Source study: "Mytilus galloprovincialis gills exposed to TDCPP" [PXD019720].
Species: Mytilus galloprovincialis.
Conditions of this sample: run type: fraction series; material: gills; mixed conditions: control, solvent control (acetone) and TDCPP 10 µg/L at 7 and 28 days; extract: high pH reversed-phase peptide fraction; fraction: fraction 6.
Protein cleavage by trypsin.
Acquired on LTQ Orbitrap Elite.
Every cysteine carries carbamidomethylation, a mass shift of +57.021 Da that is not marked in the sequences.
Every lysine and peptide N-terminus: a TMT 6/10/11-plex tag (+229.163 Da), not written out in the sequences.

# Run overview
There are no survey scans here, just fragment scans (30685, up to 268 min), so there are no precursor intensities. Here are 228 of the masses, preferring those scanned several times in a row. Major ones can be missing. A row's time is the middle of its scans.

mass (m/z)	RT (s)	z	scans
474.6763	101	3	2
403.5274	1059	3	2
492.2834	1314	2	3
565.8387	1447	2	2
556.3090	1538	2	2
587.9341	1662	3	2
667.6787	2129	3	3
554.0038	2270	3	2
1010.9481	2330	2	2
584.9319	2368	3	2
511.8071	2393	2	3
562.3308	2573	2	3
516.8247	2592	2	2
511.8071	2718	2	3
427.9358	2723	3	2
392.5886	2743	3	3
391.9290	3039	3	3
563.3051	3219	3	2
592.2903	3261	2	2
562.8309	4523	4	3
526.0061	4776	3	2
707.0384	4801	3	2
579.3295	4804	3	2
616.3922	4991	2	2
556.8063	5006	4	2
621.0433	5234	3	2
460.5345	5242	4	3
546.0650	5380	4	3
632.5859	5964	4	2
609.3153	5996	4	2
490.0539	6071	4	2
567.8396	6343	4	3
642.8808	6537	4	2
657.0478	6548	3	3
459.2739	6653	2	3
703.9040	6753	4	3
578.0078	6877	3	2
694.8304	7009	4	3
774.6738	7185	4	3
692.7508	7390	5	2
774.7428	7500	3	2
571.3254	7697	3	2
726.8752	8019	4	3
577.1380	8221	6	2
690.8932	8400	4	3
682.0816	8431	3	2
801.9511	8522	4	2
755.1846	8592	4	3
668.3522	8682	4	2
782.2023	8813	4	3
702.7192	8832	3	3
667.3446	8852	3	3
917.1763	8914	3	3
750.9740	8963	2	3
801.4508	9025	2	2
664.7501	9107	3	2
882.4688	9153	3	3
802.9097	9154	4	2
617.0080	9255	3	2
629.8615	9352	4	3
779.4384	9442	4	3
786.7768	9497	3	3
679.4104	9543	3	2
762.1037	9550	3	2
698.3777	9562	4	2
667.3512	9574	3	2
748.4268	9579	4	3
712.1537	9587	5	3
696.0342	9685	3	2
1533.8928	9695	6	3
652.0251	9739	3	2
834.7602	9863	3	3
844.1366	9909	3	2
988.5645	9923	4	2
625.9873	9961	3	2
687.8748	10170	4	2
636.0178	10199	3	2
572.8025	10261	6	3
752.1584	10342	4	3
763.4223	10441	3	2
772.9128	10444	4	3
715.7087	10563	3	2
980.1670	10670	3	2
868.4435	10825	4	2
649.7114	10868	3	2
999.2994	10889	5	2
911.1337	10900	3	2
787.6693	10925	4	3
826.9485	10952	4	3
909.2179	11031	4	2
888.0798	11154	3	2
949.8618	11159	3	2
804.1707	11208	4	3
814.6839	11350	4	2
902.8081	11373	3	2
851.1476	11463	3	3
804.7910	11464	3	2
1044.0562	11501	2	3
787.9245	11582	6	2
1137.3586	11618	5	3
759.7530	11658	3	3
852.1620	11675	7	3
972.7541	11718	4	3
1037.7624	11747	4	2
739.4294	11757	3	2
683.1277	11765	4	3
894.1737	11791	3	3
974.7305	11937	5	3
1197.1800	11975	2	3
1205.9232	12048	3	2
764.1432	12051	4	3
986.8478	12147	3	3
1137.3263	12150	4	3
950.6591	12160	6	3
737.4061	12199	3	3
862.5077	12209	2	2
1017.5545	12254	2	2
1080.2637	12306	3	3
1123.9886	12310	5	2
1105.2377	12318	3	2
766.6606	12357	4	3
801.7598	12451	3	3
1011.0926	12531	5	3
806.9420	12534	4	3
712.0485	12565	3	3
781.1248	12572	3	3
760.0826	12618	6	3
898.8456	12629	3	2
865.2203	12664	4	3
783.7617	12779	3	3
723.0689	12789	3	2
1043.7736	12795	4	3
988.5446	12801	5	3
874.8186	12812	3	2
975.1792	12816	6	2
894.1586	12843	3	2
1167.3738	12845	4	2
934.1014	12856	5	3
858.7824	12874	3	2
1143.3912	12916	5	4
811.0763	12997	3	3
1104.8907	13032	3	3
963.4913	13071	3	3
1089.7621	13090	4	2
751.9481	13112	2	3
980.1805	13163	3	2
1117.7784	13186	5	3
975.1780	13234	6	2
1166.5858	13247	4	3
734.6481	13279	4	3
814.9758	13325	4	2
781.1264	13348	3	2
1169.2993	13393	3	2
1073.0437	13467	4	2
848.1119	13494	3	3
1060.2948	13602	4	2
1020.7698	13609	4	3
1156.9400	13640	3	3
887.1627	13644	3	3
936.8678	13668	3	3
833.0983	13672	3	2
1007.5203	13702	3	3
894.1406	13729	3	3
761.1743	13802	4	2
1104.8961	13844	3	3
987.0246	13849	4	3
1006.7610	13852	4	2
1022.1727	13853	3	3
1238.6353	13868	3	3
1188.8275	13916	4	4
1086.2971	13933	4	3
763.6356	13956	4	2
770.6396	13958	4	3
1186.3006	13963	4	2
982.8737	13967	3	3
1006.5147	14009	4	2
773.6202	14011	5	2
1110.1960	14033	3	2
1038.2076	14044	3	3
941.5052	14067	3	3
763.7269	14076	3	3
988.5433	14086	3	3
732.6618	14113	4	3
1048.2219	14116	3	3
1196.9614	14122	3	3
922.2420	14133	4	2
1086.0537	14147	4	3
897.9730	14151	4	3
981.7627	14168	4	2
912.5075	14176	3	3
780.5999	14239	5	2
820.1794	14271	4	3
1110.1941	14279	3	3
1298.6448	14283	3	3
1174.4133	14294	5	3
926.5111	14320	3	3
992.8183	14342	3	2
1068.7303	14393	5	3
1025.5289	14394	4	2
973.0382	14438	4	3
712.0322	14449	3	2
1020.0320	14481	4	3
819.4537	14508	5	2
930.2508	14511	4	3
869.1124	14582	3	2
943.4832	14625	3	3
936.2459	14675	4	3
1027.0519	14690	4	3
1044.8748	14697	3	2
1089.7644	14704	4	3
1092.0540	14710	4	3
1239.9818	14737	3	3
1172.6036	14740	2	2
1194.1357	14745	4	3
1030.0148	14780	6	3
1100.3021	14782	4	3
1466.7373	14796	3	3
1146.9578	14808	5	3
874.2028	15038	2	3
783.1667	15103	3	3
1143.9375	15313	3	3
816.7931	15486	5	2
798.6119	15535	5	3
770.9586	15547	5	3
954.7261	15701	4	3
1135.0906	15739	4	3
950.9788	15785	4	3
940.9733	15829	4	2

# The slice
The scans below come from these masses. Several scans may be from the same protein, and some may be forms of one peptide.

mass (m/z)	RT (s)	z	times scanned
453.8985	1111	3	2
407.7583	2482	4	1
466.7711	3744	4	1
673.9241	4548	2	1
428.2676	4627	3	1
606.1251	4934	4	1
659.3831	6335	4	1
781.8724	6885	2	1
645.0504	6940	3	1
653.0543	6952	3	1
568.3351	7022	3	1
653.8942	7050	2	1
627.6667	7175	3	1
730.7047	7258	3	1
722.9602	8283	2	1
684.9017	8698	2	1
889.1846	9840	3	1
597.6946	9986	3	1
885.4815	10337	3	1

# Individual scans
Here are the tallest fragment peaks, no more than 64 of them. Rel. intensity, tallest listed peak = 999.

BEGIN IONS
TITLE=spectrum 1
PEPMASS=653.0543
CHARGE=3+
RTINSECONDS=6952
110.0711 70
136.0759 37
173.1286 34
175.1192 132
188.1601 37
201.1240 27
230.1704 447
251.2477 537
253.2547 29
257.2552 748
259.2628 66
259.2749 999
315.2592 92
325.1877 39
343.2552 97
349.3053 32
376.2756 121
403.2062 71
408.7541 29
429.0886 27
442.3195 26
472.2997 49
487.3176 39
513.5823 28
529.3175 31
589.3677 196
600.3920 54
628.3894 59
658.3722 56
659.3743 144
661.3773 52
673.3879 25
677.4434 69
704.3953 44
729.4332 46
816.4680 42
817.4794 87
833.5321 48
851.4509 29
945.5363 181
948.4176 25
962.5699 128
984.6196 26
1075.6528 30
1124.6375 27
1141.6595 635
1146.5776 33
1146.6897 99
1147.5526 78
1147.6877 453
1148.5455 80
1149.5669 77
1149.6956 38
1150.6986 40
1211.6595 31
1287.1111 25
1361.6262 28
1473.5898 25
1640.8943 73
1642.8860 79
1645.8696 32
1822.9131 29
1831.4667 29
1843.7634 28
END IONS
Match: NKDPVQLDTLSIR
Estimated confidence: firm, 99%
Source protein: Small nuclear ribonucleoprotein Sm D1 (MGAL_10B054828, A0A8B6FAI5)
Identified fragments:
- y10, 1141.66
- cleaved tag, 230.17
- y5, 589.37
- y8, 945.54
- y1, 175.12
- y7, 817.48
- y6, 704.40
- b3 2+, 408.75
- y10-NH3, 1124.64

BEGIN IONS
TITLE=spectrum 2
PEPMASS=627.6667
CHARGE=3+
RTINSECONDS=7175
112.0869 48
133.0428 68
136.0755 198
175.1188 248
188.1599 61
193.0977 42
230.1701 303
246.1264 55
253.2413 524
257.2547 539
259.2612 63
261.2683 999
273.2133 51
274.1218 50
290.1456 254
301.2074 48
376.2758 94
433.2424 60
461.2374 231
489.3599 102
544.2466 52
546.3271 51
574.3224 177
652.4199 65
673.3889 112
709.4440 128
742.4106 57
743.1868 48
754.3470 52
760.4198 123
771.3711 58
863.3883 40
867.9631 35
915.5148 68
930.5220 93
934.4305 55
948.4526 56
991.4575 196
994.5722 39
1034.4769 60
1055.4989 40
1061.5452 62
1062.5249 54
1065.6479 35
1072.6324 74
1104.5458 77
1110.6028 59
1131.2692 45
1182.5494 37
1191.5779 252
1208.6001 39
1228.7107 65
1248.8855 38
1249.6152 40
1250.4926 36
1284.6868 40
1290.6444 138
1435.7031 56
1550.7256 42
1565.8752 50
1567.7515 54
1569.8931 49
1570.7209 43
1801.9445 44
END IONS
Match: ACLVSLGYNIRDDR
Estimated confidence: firm, 99%
Source protein: Actinin alpha (MGAL_10B074205, A0A8B6H3U1)
Identified fragments:
- cleaved tag, 230.17
- y2, 290.15
- y10-NH3, 1191.58
- y1, 175.12
- b2, 461.24
- immonium Y, 136.08
- y8-NH3, 991.46
- b3, 574.32
- y11-NH3, 1290.64
- b5, 760.42
- b4, 673.39
- b7, 930.52
- y9-NH3, 1104.55
- immonium C(cam), 133.04
- a2, 433.24
- y6-NH3, 771.37
- b5-H2O, 742.41
- y7-NH3, 934.43
- y4-NH3, 544.25
- a1, 273.21
- a3, 546.33
- immonium R-NH3, 112.09
- b1, 301.21
- y10, 1208.60
Looks chimeric with: AKLDADVGYLK (3+, m/z 627.39): y1 376.28, y2 489.36, y3 652.42, y4 709.44, y7 994.57, b6 1072.63

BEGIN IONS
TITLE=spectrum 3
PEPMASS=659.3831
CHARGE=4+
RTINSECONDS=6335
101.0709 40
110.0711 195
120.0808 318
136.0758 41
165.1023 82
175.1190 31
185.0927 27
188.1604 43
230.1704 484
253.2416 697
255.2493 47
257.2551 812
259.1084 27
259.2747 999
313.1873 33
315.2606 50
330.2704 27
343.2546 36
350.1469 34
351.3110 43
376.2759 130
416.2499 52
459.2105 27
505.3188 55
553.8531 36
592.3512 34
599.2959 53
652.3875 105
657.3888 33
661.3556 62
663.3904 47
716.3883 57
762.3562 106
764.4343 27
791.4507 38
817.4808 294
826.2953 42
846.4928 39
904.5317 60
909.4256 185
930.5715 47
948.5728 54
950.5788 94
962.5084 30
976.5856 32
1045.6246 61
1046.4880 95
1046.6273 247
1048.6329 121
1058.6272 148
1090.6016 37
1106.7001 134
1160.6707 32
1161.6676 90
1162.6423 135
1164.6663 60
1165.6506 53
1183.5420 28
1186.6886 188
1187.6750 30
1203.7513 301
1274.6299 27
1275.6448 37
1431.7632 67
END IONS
Match: KDDIQQMNPPKFEK
Estimated confidence: firm, 99%
Source protein: Myosin heavy chain 6/7 (MGAL_10B051510, A0A8B6GIC2)
Identified fragments:
- cleaved tag, 230.17
- immonium F, 120.08
- y6, 1203.75
- b3, 817.48
- b6, 1186.69
- b5, 1058.63
- y5, 1106.70
- y1, 376.28
- y3, 652.39
- b8, 1431.76
- b8 2+, 716.39
- y2, 505.32
- b4, 930.57
- immonium Q, 101.07
- y5 2+, 553.85

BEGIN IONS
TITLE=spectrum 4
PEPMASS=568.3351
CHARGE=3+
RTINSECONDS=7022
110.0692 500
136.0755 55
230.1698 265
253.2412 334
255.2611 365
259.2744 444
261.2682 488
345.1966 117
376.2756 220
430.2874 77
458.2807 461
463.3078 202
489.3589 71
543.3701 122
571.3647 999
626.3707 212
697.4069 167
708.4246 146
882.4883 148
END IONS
Match: DLIHLGQAYSK
Estimated confidence: firm, 99%
Source protein: Uncharacterized protein (MGAL_10B026829, A0A8B6HMS4)
Identified fragments:
- b3, 571.36
- immonium H, 110.07
- b2, 458.28
- cleaved tag, 230.17
- y1, 376.28
- y3, 626.37
- y2, 463.31
- y4, 697.41
- y6, 882.49
- b4, 708.42
- a3, 543.37
- b1, 345.20
- a2, 430.29
- immonium Y, 136.08

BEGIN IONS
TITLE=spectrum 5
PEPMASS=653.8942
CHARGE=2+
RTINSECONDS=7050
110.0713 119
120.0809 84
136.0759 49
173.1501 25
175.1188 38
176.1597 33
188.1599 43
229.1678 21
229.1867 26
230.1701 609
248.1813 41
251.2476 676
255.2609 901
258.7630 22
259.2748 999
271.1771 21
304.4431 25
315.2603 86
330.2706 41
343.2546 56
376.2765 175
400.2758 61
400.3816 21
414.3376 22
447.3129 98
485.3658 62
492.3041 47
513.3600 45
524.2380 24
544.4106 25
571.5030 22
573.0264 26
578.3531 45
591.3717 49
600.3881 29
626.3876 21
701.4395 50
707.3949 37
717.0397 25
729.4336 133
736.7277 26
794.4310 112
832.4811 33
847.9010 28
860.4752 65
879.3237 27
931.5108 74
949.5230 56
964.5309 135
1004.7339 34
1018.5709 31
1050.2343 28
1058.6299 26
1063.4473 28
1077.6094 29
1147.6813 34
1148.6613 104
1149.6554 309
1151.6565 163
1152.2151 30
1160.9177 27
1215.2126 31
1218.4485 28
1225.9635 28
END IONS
Match: LGLSEMAK
Estimated confidence: firm, 99%
Source protein: U4/U6 small nuclear ribonucleoprotein Prp31 (MGAL_10B081863, A0A8B6HMH7)
Identified fragments:
- cleaved tag, 230.17
- y1, 376.28
- y7, 964.53
- b5, 729.43
- y5, 794.43
- y2, 447.31
- a1, 315.26
- b7, 931.51
- b6, 860.48
- a3, 485.37
- b2, 400.28
- b1, 343.25
- a5, 701.44
- y3, 578.35
- b3, 513.36
- y4, 707.39
- a6, 832.48
- b4, 600.39

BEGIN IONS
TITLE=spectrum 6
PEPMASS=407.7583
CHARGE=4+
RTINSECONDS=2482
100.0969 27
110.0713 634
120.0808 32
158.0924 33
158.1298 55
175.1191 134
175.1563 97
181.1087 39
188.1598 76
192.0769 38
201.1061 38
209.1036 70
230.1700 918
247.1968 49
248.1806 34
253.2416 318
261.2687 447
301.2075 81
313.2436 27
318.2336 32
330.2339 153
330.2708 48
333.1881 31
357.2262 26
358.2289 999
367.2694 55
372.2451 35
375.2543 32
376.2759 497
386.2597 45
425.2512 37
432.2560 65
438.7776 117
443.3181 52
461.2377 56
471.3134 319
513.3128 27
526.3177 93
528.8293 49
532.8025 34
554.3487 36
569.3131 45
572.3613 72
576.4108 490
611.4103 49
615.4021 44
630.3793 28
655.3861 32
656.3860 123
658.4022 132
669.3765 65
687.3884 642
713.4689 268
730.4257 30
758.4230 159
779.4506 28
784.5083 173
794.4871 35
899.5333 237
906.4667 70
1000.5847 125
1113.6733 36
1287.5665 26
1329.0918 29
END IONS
Match: QTIDKAHK
Estimated confidence: tentative, 55%
Close rivals: none of these - tentative, 45%
Source protein: Uncharacterized protein (MGAL_10B041472, A0A8B6FBG0), if the peptide is right
Identified fragments:
- b1, 358.23
- cleaved tag, 230.17
- b4, 687.39
- immonium H, 110.07
- y1, 376.28
- y4 2+, 471.31
- a1, 330.23
- b3, 572.36
- b4-H2O, 669.38
- y5 2+, 528.83
- b3-H2O, 554.35

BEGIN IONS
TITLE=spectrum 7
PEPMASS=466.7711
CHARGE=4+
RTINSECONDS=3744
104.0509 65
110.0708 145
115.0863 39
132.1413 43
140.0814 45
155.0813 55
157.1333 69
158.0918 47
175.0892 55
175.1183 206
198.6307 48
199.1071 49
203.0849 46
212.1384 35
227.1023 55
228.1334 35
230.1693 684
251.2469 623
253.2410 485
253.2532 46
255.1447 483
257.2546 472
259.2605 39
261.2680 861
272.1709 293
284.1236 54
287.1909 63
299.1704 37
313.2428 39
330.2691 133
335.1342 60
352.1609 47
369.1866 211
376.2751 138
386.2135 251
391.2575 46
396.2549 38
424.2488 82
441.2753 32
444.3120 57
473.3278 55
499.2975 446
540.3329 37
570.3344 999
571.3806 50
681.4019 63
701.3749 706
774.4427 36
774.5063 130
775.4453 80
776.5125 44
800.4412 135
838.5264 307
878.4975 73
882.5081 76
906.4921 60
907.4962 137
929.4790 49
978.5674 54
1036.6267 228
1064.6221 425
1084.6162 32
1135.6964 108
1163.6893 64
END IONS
Match: none found

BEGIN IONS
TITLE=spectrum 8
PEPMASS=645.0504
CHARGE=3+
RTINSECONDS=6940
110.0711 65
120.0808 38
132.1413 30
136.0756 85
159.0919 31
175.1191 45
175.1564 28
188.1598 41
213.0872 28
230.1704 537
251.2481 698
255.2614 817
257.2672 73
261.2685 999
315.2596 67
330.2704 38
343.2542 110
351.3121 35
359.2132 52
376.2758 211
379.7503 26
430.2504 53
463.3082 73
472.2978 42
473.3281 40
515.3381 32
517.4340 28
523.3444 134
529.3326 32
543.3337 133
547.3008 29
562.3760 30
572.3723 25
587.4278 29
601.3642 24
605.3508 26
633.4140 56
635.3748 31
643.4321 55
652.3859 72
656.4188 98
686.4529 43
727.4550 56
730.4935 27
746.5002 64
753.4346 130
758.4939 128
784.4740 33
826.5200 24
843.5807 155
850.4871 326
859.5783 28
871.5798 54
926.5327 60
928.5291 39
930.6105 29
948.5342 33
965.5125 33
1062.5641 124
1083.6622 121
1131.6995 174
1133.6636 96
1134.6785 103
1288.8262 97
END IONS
Match: KGNLPDPTEFK
Estimated confidence: firm, 99%
Source protein: Signal recognition particle 14 kDa protein (MGAL_10B002753, A0A8B6H5C9)
Identified fragments:
- cleaved tag, 230.17
- y5, 850.49
- y1, 376.28
- a4, 843.58
- y2, 523.34
- y4, 753.43
- b3, 758.49
- y7, 1062.56
- b6, 1083.66
- y3, 652.39
- b4, 871.58
- immonium F, 120.08
- y6, 965.51
- b1, 587.43
- a3, 730.49
- b3 2+, 379.75
Looks chimeric with: EALLAVSK (2+, m/z 644.92): b2 430.25, y2 463.31, b3 543.33, y3 562.38, y4 633.41, b4 656.42, b5 727.46, y5 746.50, b6 826.52, y6 859.58

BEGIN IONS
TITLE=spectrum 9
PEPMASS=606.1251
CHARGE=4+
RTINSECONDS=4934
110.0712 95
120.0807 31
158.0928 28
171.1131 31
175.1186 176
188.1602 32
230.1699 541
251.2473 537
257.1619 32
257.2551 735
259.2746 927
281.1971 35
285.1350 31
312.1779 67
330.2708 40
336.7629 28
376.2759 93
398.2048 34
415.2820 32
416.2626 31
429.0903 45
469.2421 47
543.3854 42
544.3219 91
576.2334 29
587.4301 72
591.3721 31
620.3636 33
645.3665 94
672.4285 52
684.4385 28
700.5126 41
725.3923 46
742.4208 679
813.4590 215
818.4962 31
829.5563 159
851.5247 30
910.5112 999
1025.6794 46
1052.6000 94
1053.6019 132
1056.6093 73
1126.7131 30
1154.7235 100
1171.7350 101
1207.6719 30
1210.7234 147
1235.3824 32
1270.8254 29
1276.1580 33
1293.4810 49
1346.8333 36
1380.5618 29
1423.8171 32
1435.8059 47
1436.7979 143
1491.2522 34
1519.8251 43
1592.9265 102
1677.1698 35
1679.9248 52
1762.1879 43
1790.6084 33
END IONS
Match: KIEPVEKPAPTGAAAVR
Estimated confidence: firm, 99%
Source protein: DNA-repair protein XRCC1 (MGAL_10B029532, A0A8B6CU36)
Identified fragments:
- y10, 910.51
- y8, 742.42
- cleaved tag, 230.17
- y9, 813.46
- y1, 175.12
- b3, 829.56
- y14, 1592.93
- b6, 1154.72
- y7, 645.37
- y6, 544.32
- b1, 587.43
- internal PTGAAA, 469.24
- b5, 1025.68
- y8-NH3, 725.39
- b2, 700.51
- internal PTGAA, 398.20
- y2-NH3, 257.16
- b3 2+, 415.28
- y4, 416.26
- internal PVEKPA, 851.52
- y1-NH3, 158.09

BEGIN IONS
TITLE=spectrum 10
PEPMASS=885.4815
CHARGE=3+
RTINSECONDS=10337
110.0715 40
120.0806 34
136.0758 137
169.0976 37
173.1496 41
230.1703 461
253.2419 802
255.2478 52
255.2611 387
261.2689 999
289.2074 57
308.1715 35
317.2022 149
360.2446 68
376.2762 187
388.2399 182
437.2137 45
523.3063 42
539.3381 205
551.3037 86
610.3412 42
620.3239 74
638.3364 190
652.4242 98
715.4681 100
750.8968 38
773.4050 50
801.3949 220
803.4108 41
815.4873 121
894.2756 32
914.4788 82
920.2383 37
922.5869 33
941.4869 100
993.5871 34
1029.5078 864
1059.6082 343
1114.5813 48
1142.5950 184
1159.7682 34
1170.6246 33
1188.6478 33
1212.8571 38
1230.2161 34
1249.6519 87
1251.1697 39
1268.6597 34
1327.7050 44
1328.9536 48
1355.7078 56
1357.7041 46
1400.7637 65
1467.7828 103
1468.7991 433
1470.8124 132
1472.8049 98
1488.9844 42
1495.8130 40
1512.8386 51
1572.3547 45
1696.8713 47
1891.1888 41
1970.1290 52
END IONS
Match: SAYSYIDLPAREPFYLYK
Estimated confidence: firm, 99%
Source protein: Nacre apextrin-like protein 1 (A0A0K0PV08)
Identified fragments:
- b7, 1029.51
- cleaved tag, 230.17
- y6, 1059.61
- b5, 801.39
- y2, 539.34
- b4, 638.34
- y1, 376.28
- b8, 1142.60
- b2, 388.24
- b1, 317.20
- immonium Y, 136.08
- y4, 815.49
- y3, 652.42
- b3, 551.30
- b6, 914.48
- b4-H2O, 620.32
- a2, 360.24
- a1, 289.21
- y10, 1512.84
- a5, 773.41
- a3, 523.31
- a4, 610.34
- y10-NH3, 1495.81
- internal PA, 169.10
- immonium F, 120.08
- y7, 1188.65

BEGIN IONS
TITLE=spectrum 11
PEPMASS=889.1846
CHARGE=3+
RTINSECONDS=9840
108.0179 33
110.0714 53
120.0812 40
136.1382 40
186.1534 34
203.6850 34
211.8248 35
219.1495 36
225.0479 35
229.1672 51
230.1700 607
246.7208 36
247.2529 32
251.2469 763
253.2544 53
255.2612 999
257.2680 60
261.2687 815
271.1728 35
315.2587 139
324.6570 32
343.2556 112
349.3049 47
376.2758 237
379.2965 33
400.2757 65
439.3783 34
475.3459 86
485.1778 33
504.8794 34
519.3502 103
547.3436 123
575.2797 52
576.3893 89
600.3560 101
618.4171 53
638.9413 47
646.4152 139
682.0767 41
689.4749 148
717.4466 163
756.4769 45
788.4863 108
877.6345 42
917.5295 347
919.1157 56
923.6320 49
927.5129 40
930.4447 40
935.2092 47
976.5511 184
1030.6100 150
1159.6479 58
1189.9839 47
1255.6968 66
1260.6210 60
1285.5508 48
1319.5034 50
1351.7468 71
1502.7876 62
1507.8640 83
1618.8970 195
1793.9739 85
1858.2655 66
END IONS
Match: LGFVAAEIQSSKGDDITVK
Estimated confidence: firm, 99%
Source protein: Myosin heavy chain 6/7 (MGAL_10B051510, A0A8B6GIC2)
Identified fragments:
- cleaved tag, 230.17
- b7, 917.53
- y1, 376.28
- y11-NH3, 1618.90
- y7, 976.55
- b5, 717.45
- b8, 1030.61
- y4, 689.47
- b4, 646.42
- a1, 315.26
- b3, 547.34
- b1, 343.26
- b6, 788.49
- a3, 519.35
- y3, 576.39
- y2, 475.35
- y10, 1507.86
- b2, 400.28
- a4, 618.42
- immonium F, 120.08

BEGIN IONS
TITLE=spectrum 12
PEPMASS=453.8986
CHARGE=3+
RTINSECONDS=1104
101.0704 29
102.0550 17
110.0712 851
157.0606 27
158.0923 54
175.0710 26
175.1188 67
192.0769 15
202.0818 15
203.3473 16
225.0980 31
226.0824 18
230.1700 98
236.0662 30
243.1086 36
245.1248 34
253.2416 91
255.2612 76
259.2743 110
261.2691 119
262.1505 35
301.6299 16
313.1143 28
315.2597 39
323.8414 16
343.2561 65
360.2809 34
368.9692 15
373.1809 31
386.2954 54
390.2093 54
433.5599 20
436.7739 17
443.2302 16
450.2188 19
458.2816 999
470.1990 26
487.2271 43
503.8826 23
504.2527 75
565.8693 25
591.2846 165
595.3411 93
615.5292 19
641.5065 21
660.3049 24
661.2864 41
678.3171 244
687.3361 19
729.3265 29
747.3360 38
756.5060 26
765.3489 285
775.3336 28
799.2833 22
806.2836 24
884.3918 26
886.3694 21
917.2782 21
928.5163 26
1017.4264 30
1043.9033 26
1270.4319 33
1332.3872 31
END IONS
Match: LDHSSSNQSR
Estimated confidence: firm, 99%
Source protein: Uncharacterized protein (MGAL_10B026829, A0A8B6HMS4)
Identified fragments:
- b2, 458.28
- immonium H, 110.07
- y7, 765.35
- y6, 678.32
- y5, 591.28
- cleaved tag, 230.17
- b3, 595.34
- y4, 504.25
- y1, 175.12
- b1, 343.26
- y3, 390.21
- y1-NH3, 158.09
- y4-NH3, 487.23
- y6-NH3, 661.29
- a1, 315.26
- y7-H2O, 747.34
- internal NQ, 243.11
- y2, 262.15
- y2-NH3, 245.12
- y3-NH3, 373.18
- internal HS, 225.10
- y9, 1017.43
- immonium Q, 101.07
- internal SS-H2O, 157.06
- internal SS, 175.07
- y8-H2O, 884.39
- y6-H2O, 660.30
- internal SN, 202.08

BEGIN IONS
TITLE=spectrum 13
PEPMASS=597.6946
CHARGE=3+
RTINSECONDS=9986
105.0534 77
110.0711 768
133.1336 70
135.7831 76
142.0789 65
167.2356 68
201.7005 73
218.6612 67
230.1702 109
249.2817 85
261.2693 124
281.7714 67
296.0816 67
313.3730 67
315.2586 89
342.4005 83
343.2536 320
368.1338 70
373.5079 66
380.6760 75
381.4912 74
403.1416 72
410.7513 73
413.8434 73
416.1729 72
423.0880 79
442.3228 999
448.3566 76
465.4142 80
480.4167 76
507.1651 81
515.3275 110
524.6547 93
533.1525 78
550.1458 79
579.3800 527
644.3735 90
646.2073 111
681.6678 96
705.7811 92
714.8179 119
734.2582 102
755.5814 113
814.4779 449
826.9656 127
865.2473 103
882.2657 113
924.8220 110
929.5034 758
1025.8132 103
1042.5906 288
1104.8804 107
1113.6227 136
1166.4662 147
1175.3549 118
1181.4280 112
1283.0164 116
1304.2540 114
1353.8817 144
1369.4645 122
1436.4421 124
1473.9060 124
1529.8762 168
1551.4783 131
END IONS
Match: IVHVALN[Deamidated]GLENILR
Estimated confidence: firm, 99%
Source protein: Importin subunit alpha (MGAL_10B011158, A0A8B6EZB4)
Identified fragments:
- b2, 442.32
- immonium H, 110.07
- y8, 929.50
- b3, 579.38
- y7, 814.48
- b1, 343.25
- y9, 1042.59
- y10, 1113.62
- y4, 515.33
- cleaved tag, 230.17
- y5, 644.37
- a1, 315.26

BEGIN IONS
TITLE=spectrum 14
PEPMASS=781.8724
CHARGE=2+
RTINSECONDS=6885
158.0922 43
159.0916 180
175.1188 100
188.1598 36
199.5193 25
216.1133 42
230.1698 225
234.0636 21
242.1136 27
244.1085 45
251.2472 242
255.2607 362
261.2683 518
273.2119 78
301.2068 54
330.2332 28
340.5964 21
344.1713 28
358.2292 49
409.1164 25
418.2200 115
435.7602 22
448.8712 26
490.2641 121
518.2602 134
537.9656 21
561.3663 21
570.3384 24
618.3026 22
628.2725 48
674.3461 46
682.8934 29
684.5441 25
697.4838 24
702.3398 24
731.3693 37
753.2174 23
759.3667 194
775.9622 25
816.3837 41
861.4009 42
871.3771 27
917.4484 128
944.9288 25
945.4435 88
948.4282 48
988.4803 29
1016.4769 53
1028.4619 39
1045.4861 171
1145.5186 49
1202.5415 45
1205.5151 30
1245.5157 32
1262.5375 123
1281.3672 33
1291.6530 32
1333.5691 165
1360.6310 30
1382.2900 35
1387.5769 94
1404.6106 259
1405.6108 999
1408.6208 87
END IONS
Match: AGCPSGWAEGWR
Estimated confidence: firm, 99%
Source protein: a variant or close relative of Nacre apextrin-like protein 1 (A0A0K0PV08)
Identified fragments:
- cleaved tag, 230.17
- b6, 759.37
- immonium W, 159.09
- y9, 1045.49
- b3, 518.26
- a7, 917.45
- y11, 1262.54
- a3, 490.26
- y3, 418.22
- y1, 175.12
- b7, 945.44
- a1, 273.21
- b1, 301.21
- b8, 1016.48
- b9, 1145.52
- b2, 358.23
- internal PSGWAE, 628.27
- y8, 948.43
- a5, 674.35
- b10, 1202.54
- y1-NH3, 158.09
- y7, 861.40
- y9-NH3, 1028.46
- a6, 731.37
- y11-NH3, 1245.52
- y10, 1205.52
- a8, 988.48
- y2-NH3, 344.17
- a2, 330.23
- internal PSG, 242.11
- b5, 702.34
- y5, 618.30

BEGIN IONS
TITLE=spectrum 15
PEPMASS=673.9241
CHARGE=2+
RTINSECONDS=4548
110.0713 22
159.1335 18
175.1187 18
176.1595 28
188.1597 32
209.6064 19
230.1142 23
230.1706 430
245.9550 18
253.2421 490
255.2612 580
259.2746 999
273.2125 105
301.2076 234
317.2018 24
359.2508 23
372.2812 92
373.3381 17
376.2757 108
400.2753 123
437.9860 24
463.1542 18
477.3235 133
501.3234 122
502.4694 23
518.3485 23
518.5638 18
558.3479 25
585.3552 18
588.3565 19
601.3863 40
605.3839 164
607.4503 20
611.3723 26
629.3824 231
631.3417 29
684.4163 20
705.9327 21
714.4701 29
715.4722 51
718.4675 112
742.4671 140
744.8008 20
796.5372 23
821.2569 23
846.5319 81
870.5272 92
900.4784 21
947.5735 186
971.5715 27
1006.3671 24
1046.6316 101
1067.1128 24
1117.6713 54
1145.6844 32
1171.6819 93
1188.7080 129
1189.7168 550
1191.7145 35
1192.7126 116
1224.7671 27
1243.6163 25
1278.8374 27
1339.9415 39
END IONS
Match: AVTQIQTK
Estimated confidence: firm, 99%
Source protein: AAA+ ATPase domain-containing protein (MGAL_10B046952, A0A8B6BS76)
Identified fragments:
- cleaved tag, 230.17
- b1, 301.21
- b4, 629.38
- y6, 947.57
- y3, 605.38
- b5, 742.47
- y2, 477.32
- b2, 400.28
- b3, 501.32
- y4, 718.47
- y1, 376.28
- a1, 273.21
- a2, 372.28
- b6, 870.53
- y5, 846.53
- a4, 601.39
- a5, 714.47
- b7, 971.57
- b4-H2O, 611.37
- y1-NH3, 359.25
- y3-NH3, 588.36

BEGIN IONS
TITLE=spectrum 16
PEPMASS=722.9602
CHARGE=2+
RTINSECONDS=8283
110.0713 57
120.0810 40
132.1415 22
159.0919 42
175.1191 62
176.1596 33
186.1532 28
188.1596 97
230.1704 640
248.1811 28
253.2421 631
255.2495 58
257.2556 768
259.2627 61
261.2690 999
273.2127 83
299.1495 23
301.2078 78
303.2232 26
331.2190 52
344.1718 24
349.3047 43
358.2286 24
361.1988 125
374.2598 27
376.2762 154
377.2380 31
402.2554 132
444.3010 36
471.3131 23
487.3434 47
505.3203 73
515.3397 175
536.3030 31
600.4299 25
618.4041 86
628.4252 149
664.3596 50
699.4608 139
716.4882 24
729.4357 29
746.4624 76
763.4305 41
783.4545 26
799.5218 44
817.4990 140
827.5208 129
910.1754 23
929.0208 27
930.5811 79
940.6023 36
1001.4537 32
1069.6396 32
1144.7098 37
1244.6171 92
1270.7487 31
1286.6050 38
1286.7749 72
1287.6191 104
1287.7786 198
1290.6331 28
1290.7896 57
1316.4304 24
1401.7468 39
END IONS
Match: ATLLAQIEK
Estimated confidence: firm, 99%
Source protein: Uncharacterized protein (MGAL_10B026829, A0A8B6HMS4)
Identified fragments:
- cleaved tag, 230.17
- b3, 515.34
- y1, 376.28
- b4, 628.43
- y5, 817.50
- b5, 699.46
- b2, 402.26
- b6, 827.52
- y3, 618.40
- a1, 273.21
- y6, 930.58
- b1, 301.21
- y4, 746.46
- y2, 505.32
- a3, 487.34
- a6, 799.52
- y8, 1144.71
- b7, 940.60
- b8, 1069.64
- y4-NH3, 729.44
- a2, 374.26
- a4, 600.43

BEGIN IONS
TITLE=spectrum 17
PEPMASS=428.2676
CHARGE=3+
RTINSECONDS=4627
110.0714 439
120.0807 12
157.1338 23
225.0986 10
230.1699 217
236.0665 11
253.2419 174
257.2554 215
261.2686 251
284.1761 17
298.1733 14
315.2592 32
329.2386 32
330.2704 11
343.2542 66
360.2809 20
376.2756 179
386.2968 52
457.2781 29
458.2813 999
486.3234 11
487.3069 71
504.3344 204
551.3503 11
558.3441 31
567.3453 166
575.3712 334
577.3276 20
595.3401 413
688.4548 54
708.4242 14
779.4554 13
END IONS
Match: LDHLAQK
Estimated confidence: firm, 99%
Source protein: Actinin alpha (MGAL_10B074205, A0A8B6H3U1)
Identified fragments:
- b2, 458.28
- immonium H, 110.07
- b3, 595.34
- y3, 575.37
- cleaved tag, 230.17
- y2, 504.33
- y1, 376.28
- a3, 567.35
- y2-NH3, 487.31
- b1, 343.25
- y4, 688.45
- a1, 315.26
- y3-NH3, 558.34
- b3-H2O, 577.33
- b3 2+, 298.17
- b4, 708.42
- b5, 779.46
- y2-H2O, 486.32

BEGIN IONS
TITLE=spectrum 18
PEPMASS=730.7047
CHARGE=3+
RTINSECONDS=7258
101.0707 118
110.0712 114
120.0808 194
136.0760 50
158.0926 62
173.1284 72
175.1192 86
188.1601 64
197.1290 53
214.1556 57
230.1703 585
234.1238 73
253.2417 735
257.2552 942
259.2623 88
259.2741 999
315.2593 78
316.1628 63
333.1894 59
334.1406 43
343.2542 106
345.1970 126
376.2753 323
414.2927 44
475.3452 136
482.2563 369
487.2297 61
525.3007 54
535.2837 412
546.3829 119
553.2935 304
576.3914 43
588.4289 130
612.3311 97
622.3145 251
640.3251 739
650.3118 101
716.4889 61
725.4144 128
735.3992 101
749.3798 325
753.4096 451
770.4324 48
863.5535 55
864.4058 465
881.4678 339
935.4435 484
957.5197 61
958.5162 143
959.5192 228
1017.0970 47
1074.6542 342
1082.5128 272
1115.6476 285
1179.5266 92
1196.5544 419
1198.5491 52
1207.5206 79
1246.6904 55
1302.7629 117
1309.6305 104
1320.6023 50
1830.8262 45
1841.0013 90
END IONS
Match: DHASIQINFADVDTTTGR
Estimated confidence: firm, 99%
Source protein: 40S ribosomal protein S21 (MGAL_10B049522, A0A8B6CK63)
Identified fragments:
- b4, 640.33
- cleaved tag, 230.17
- y9, 935.44
- y8, 864.41
- b5, 753.41
- y11, 1196.55
- y5, 535.28
- b2, 482.26
- b6, 881.47
- y7, 749.38
- b3, 553.29
- y10, 1082.51
- b4-H2O, 622.31
- immonium F, 120.08
- a5, 725.41
- b1, 345.20
- immonium Q, 101.07
- immonium H, 110.07
- y12, 1309.63
- y6, 650.31
- b5-H2O, 735.40
- a4, 612.33
- y11-NH3, 1179.53
- y1, 175.12
- y3-NH3, 316.16
- y1-NH3, 158.09
- y3, 333.19
- a3, 525.30
- internal FAD, 334.14
Looks chimeric with: LNKEGDPNFQIVK (3+, m/z 730.43): y1 376.28, y2 475.35, y3 588.43, y4 716.49, y5 863.55, y7 1074.65, b6 1115.65

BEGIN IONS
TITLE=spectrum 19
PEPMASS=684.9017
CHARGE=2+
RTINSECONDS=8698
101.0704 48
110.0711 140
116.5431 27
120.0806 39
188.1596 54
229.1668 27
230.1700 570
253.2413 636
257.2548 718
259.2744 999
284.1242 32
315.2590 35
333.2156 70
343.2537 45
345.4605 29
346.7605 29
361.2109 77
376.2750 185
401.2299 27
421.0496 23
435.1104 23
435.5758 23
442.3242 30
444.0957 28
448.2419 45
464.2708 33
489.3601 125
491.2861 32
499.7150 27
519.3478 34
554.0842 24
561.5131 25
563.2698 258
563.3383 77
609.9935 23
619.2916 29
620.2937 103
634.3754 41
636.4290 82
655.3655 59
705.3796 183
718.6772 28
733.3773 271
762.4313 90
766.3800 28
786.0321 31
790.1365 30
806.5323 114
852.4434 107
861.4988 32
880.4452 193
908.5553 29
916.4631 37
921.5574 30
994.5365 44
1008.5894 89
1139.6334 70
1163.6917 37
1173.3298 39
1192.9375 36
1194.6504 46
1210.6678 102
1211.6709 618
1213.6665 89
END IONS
Match: MSDGLFLK
Estimated confidence: firm, 99%
Source protein: Isocitrate dehydrogenase [NAD] subunit, mitochondrial (MGAL_10B075138, A0A8B6CIE6)
Identified fragments:
- cleaved tag, 230.17
- b5, 733.38
- b3, 563.27
- b6, 880.45
- y1, 376.28
- a5, 705.38
- y2, 489.36
- y5, 806.53
- a6, 852.44
- b4, 620.29
- y7, 1008.59
- y3, 636.43
- b1, 361.21
- a1, 333.22
- b2, 448.24
- immonium F, 120.08
- y6, 921.56

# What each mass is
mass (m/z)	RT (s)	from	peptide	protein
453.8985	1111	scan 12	LDHSSSNQSR	Uncharacterized protein (A0A8B6HMS4)
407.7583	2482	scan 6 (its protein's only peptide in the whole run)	QTIDKAHK (uncertain)	Uncharacterized protein (A0A8B6FBG0), if the peptide is right (rests on one peptide)
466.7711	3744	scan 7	unknown	-
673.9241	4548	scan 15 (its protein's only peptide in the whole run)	AVTQIQTK	AAA+ ATPase domain-containing protein (A0A8B6BS76) (rests on one peptide)
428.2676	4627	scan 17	LDHLAQK	Actinin alpha (A0A8B6H3U1)
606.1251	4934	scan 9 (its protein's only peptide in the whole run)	KIEPVEKPAPTGAAAVR	DNA-repair protein XRCC1 (A0A8B6CU36) (rests on one peptide)
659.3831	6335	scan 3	KDDIQQMNPPKFEK	Myosin heavy chain 6/7 (A0A8B6GIC2)
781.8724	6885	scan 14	AGCPSGWAEGWR	a variant or close relative of Nacre apextrin-like protein 1 (A0A0K0PV08)
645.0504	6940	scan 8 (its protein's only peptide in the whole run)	KGNLPDPTEFK	Signal recognition particle 14 kDa protein (A0A8B6H5C9) (rests on one peptide)
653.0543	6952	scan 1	NKDPVQLDTLSIR	Small nuclear ribonucleoprotein Sm D1 (A0A8B6FAI5)
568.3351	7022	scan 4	DLIHLGQAYSK	Uncharacterized protein (A0A8B6HMS4)
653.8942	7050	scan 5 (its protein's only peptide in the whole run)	LGLSEMAK	U4/U6 small nuclear ribonucleoprotein Prp31 (A0A8B6HMH7) (rests on one peptide)
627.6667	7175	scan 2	ACLVSLGYNIRDDR	Actinin alpha (A0A8B6H3U1)
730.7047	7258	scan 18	DHASIQINFADVDTTTGR	40S ribosomal protein S21 (A0A8B6CK63)
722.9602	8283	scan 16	ATLLAQIEK	Uncharacterized protein (A0A8B6HMS4)
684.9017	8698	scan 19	MSDGLFLK	Isocitrate dehydrogenase [NAD] subunit, mitochondrial (A0A8B6CIE6)
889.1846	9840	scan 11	LGFVAAEIQSSKGDDITVK	Myosin heavy chain 6/7 (A0A8B6GIC2)
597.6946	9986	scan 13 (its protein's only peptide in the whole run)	IVHVALN[Deamidated]GLENILR	Importin subunit alpha (A0A8B6EZB4) (rests on one peptide)
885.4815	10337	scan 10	SAYSYIDLPAREPFYLYK	Nacre apextrin-like protein 1 (A0A0K0PV08)

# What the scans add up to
- Scans 2 and 17: 2 peptides of Actinin alpha (MGAL_10B074205, A0A8B6H3U1). These scans cover residues 202-208 and 582-595 of its 701 residues.
- Scans 3 and 11: 2 peptides of Myosin heavy chain 6/7 (MGAL_10B051510, A0A8B6GIC2). These scans cover residues 42-60 and 72-85 of its 1743 residues.
- Scans 4, 12 and 16: 3 peptides of Uncharacterized protein (MGAL_10B026829, A0A8B6HMS4). These scans cover residues 103-112, 710-718 and 1091-1101 of its 1111 residues.
- Scans 10 and 14: 2 peptides of Nacre apextrin-like protein 1 (A0A0K0PV08) or of its close relatives.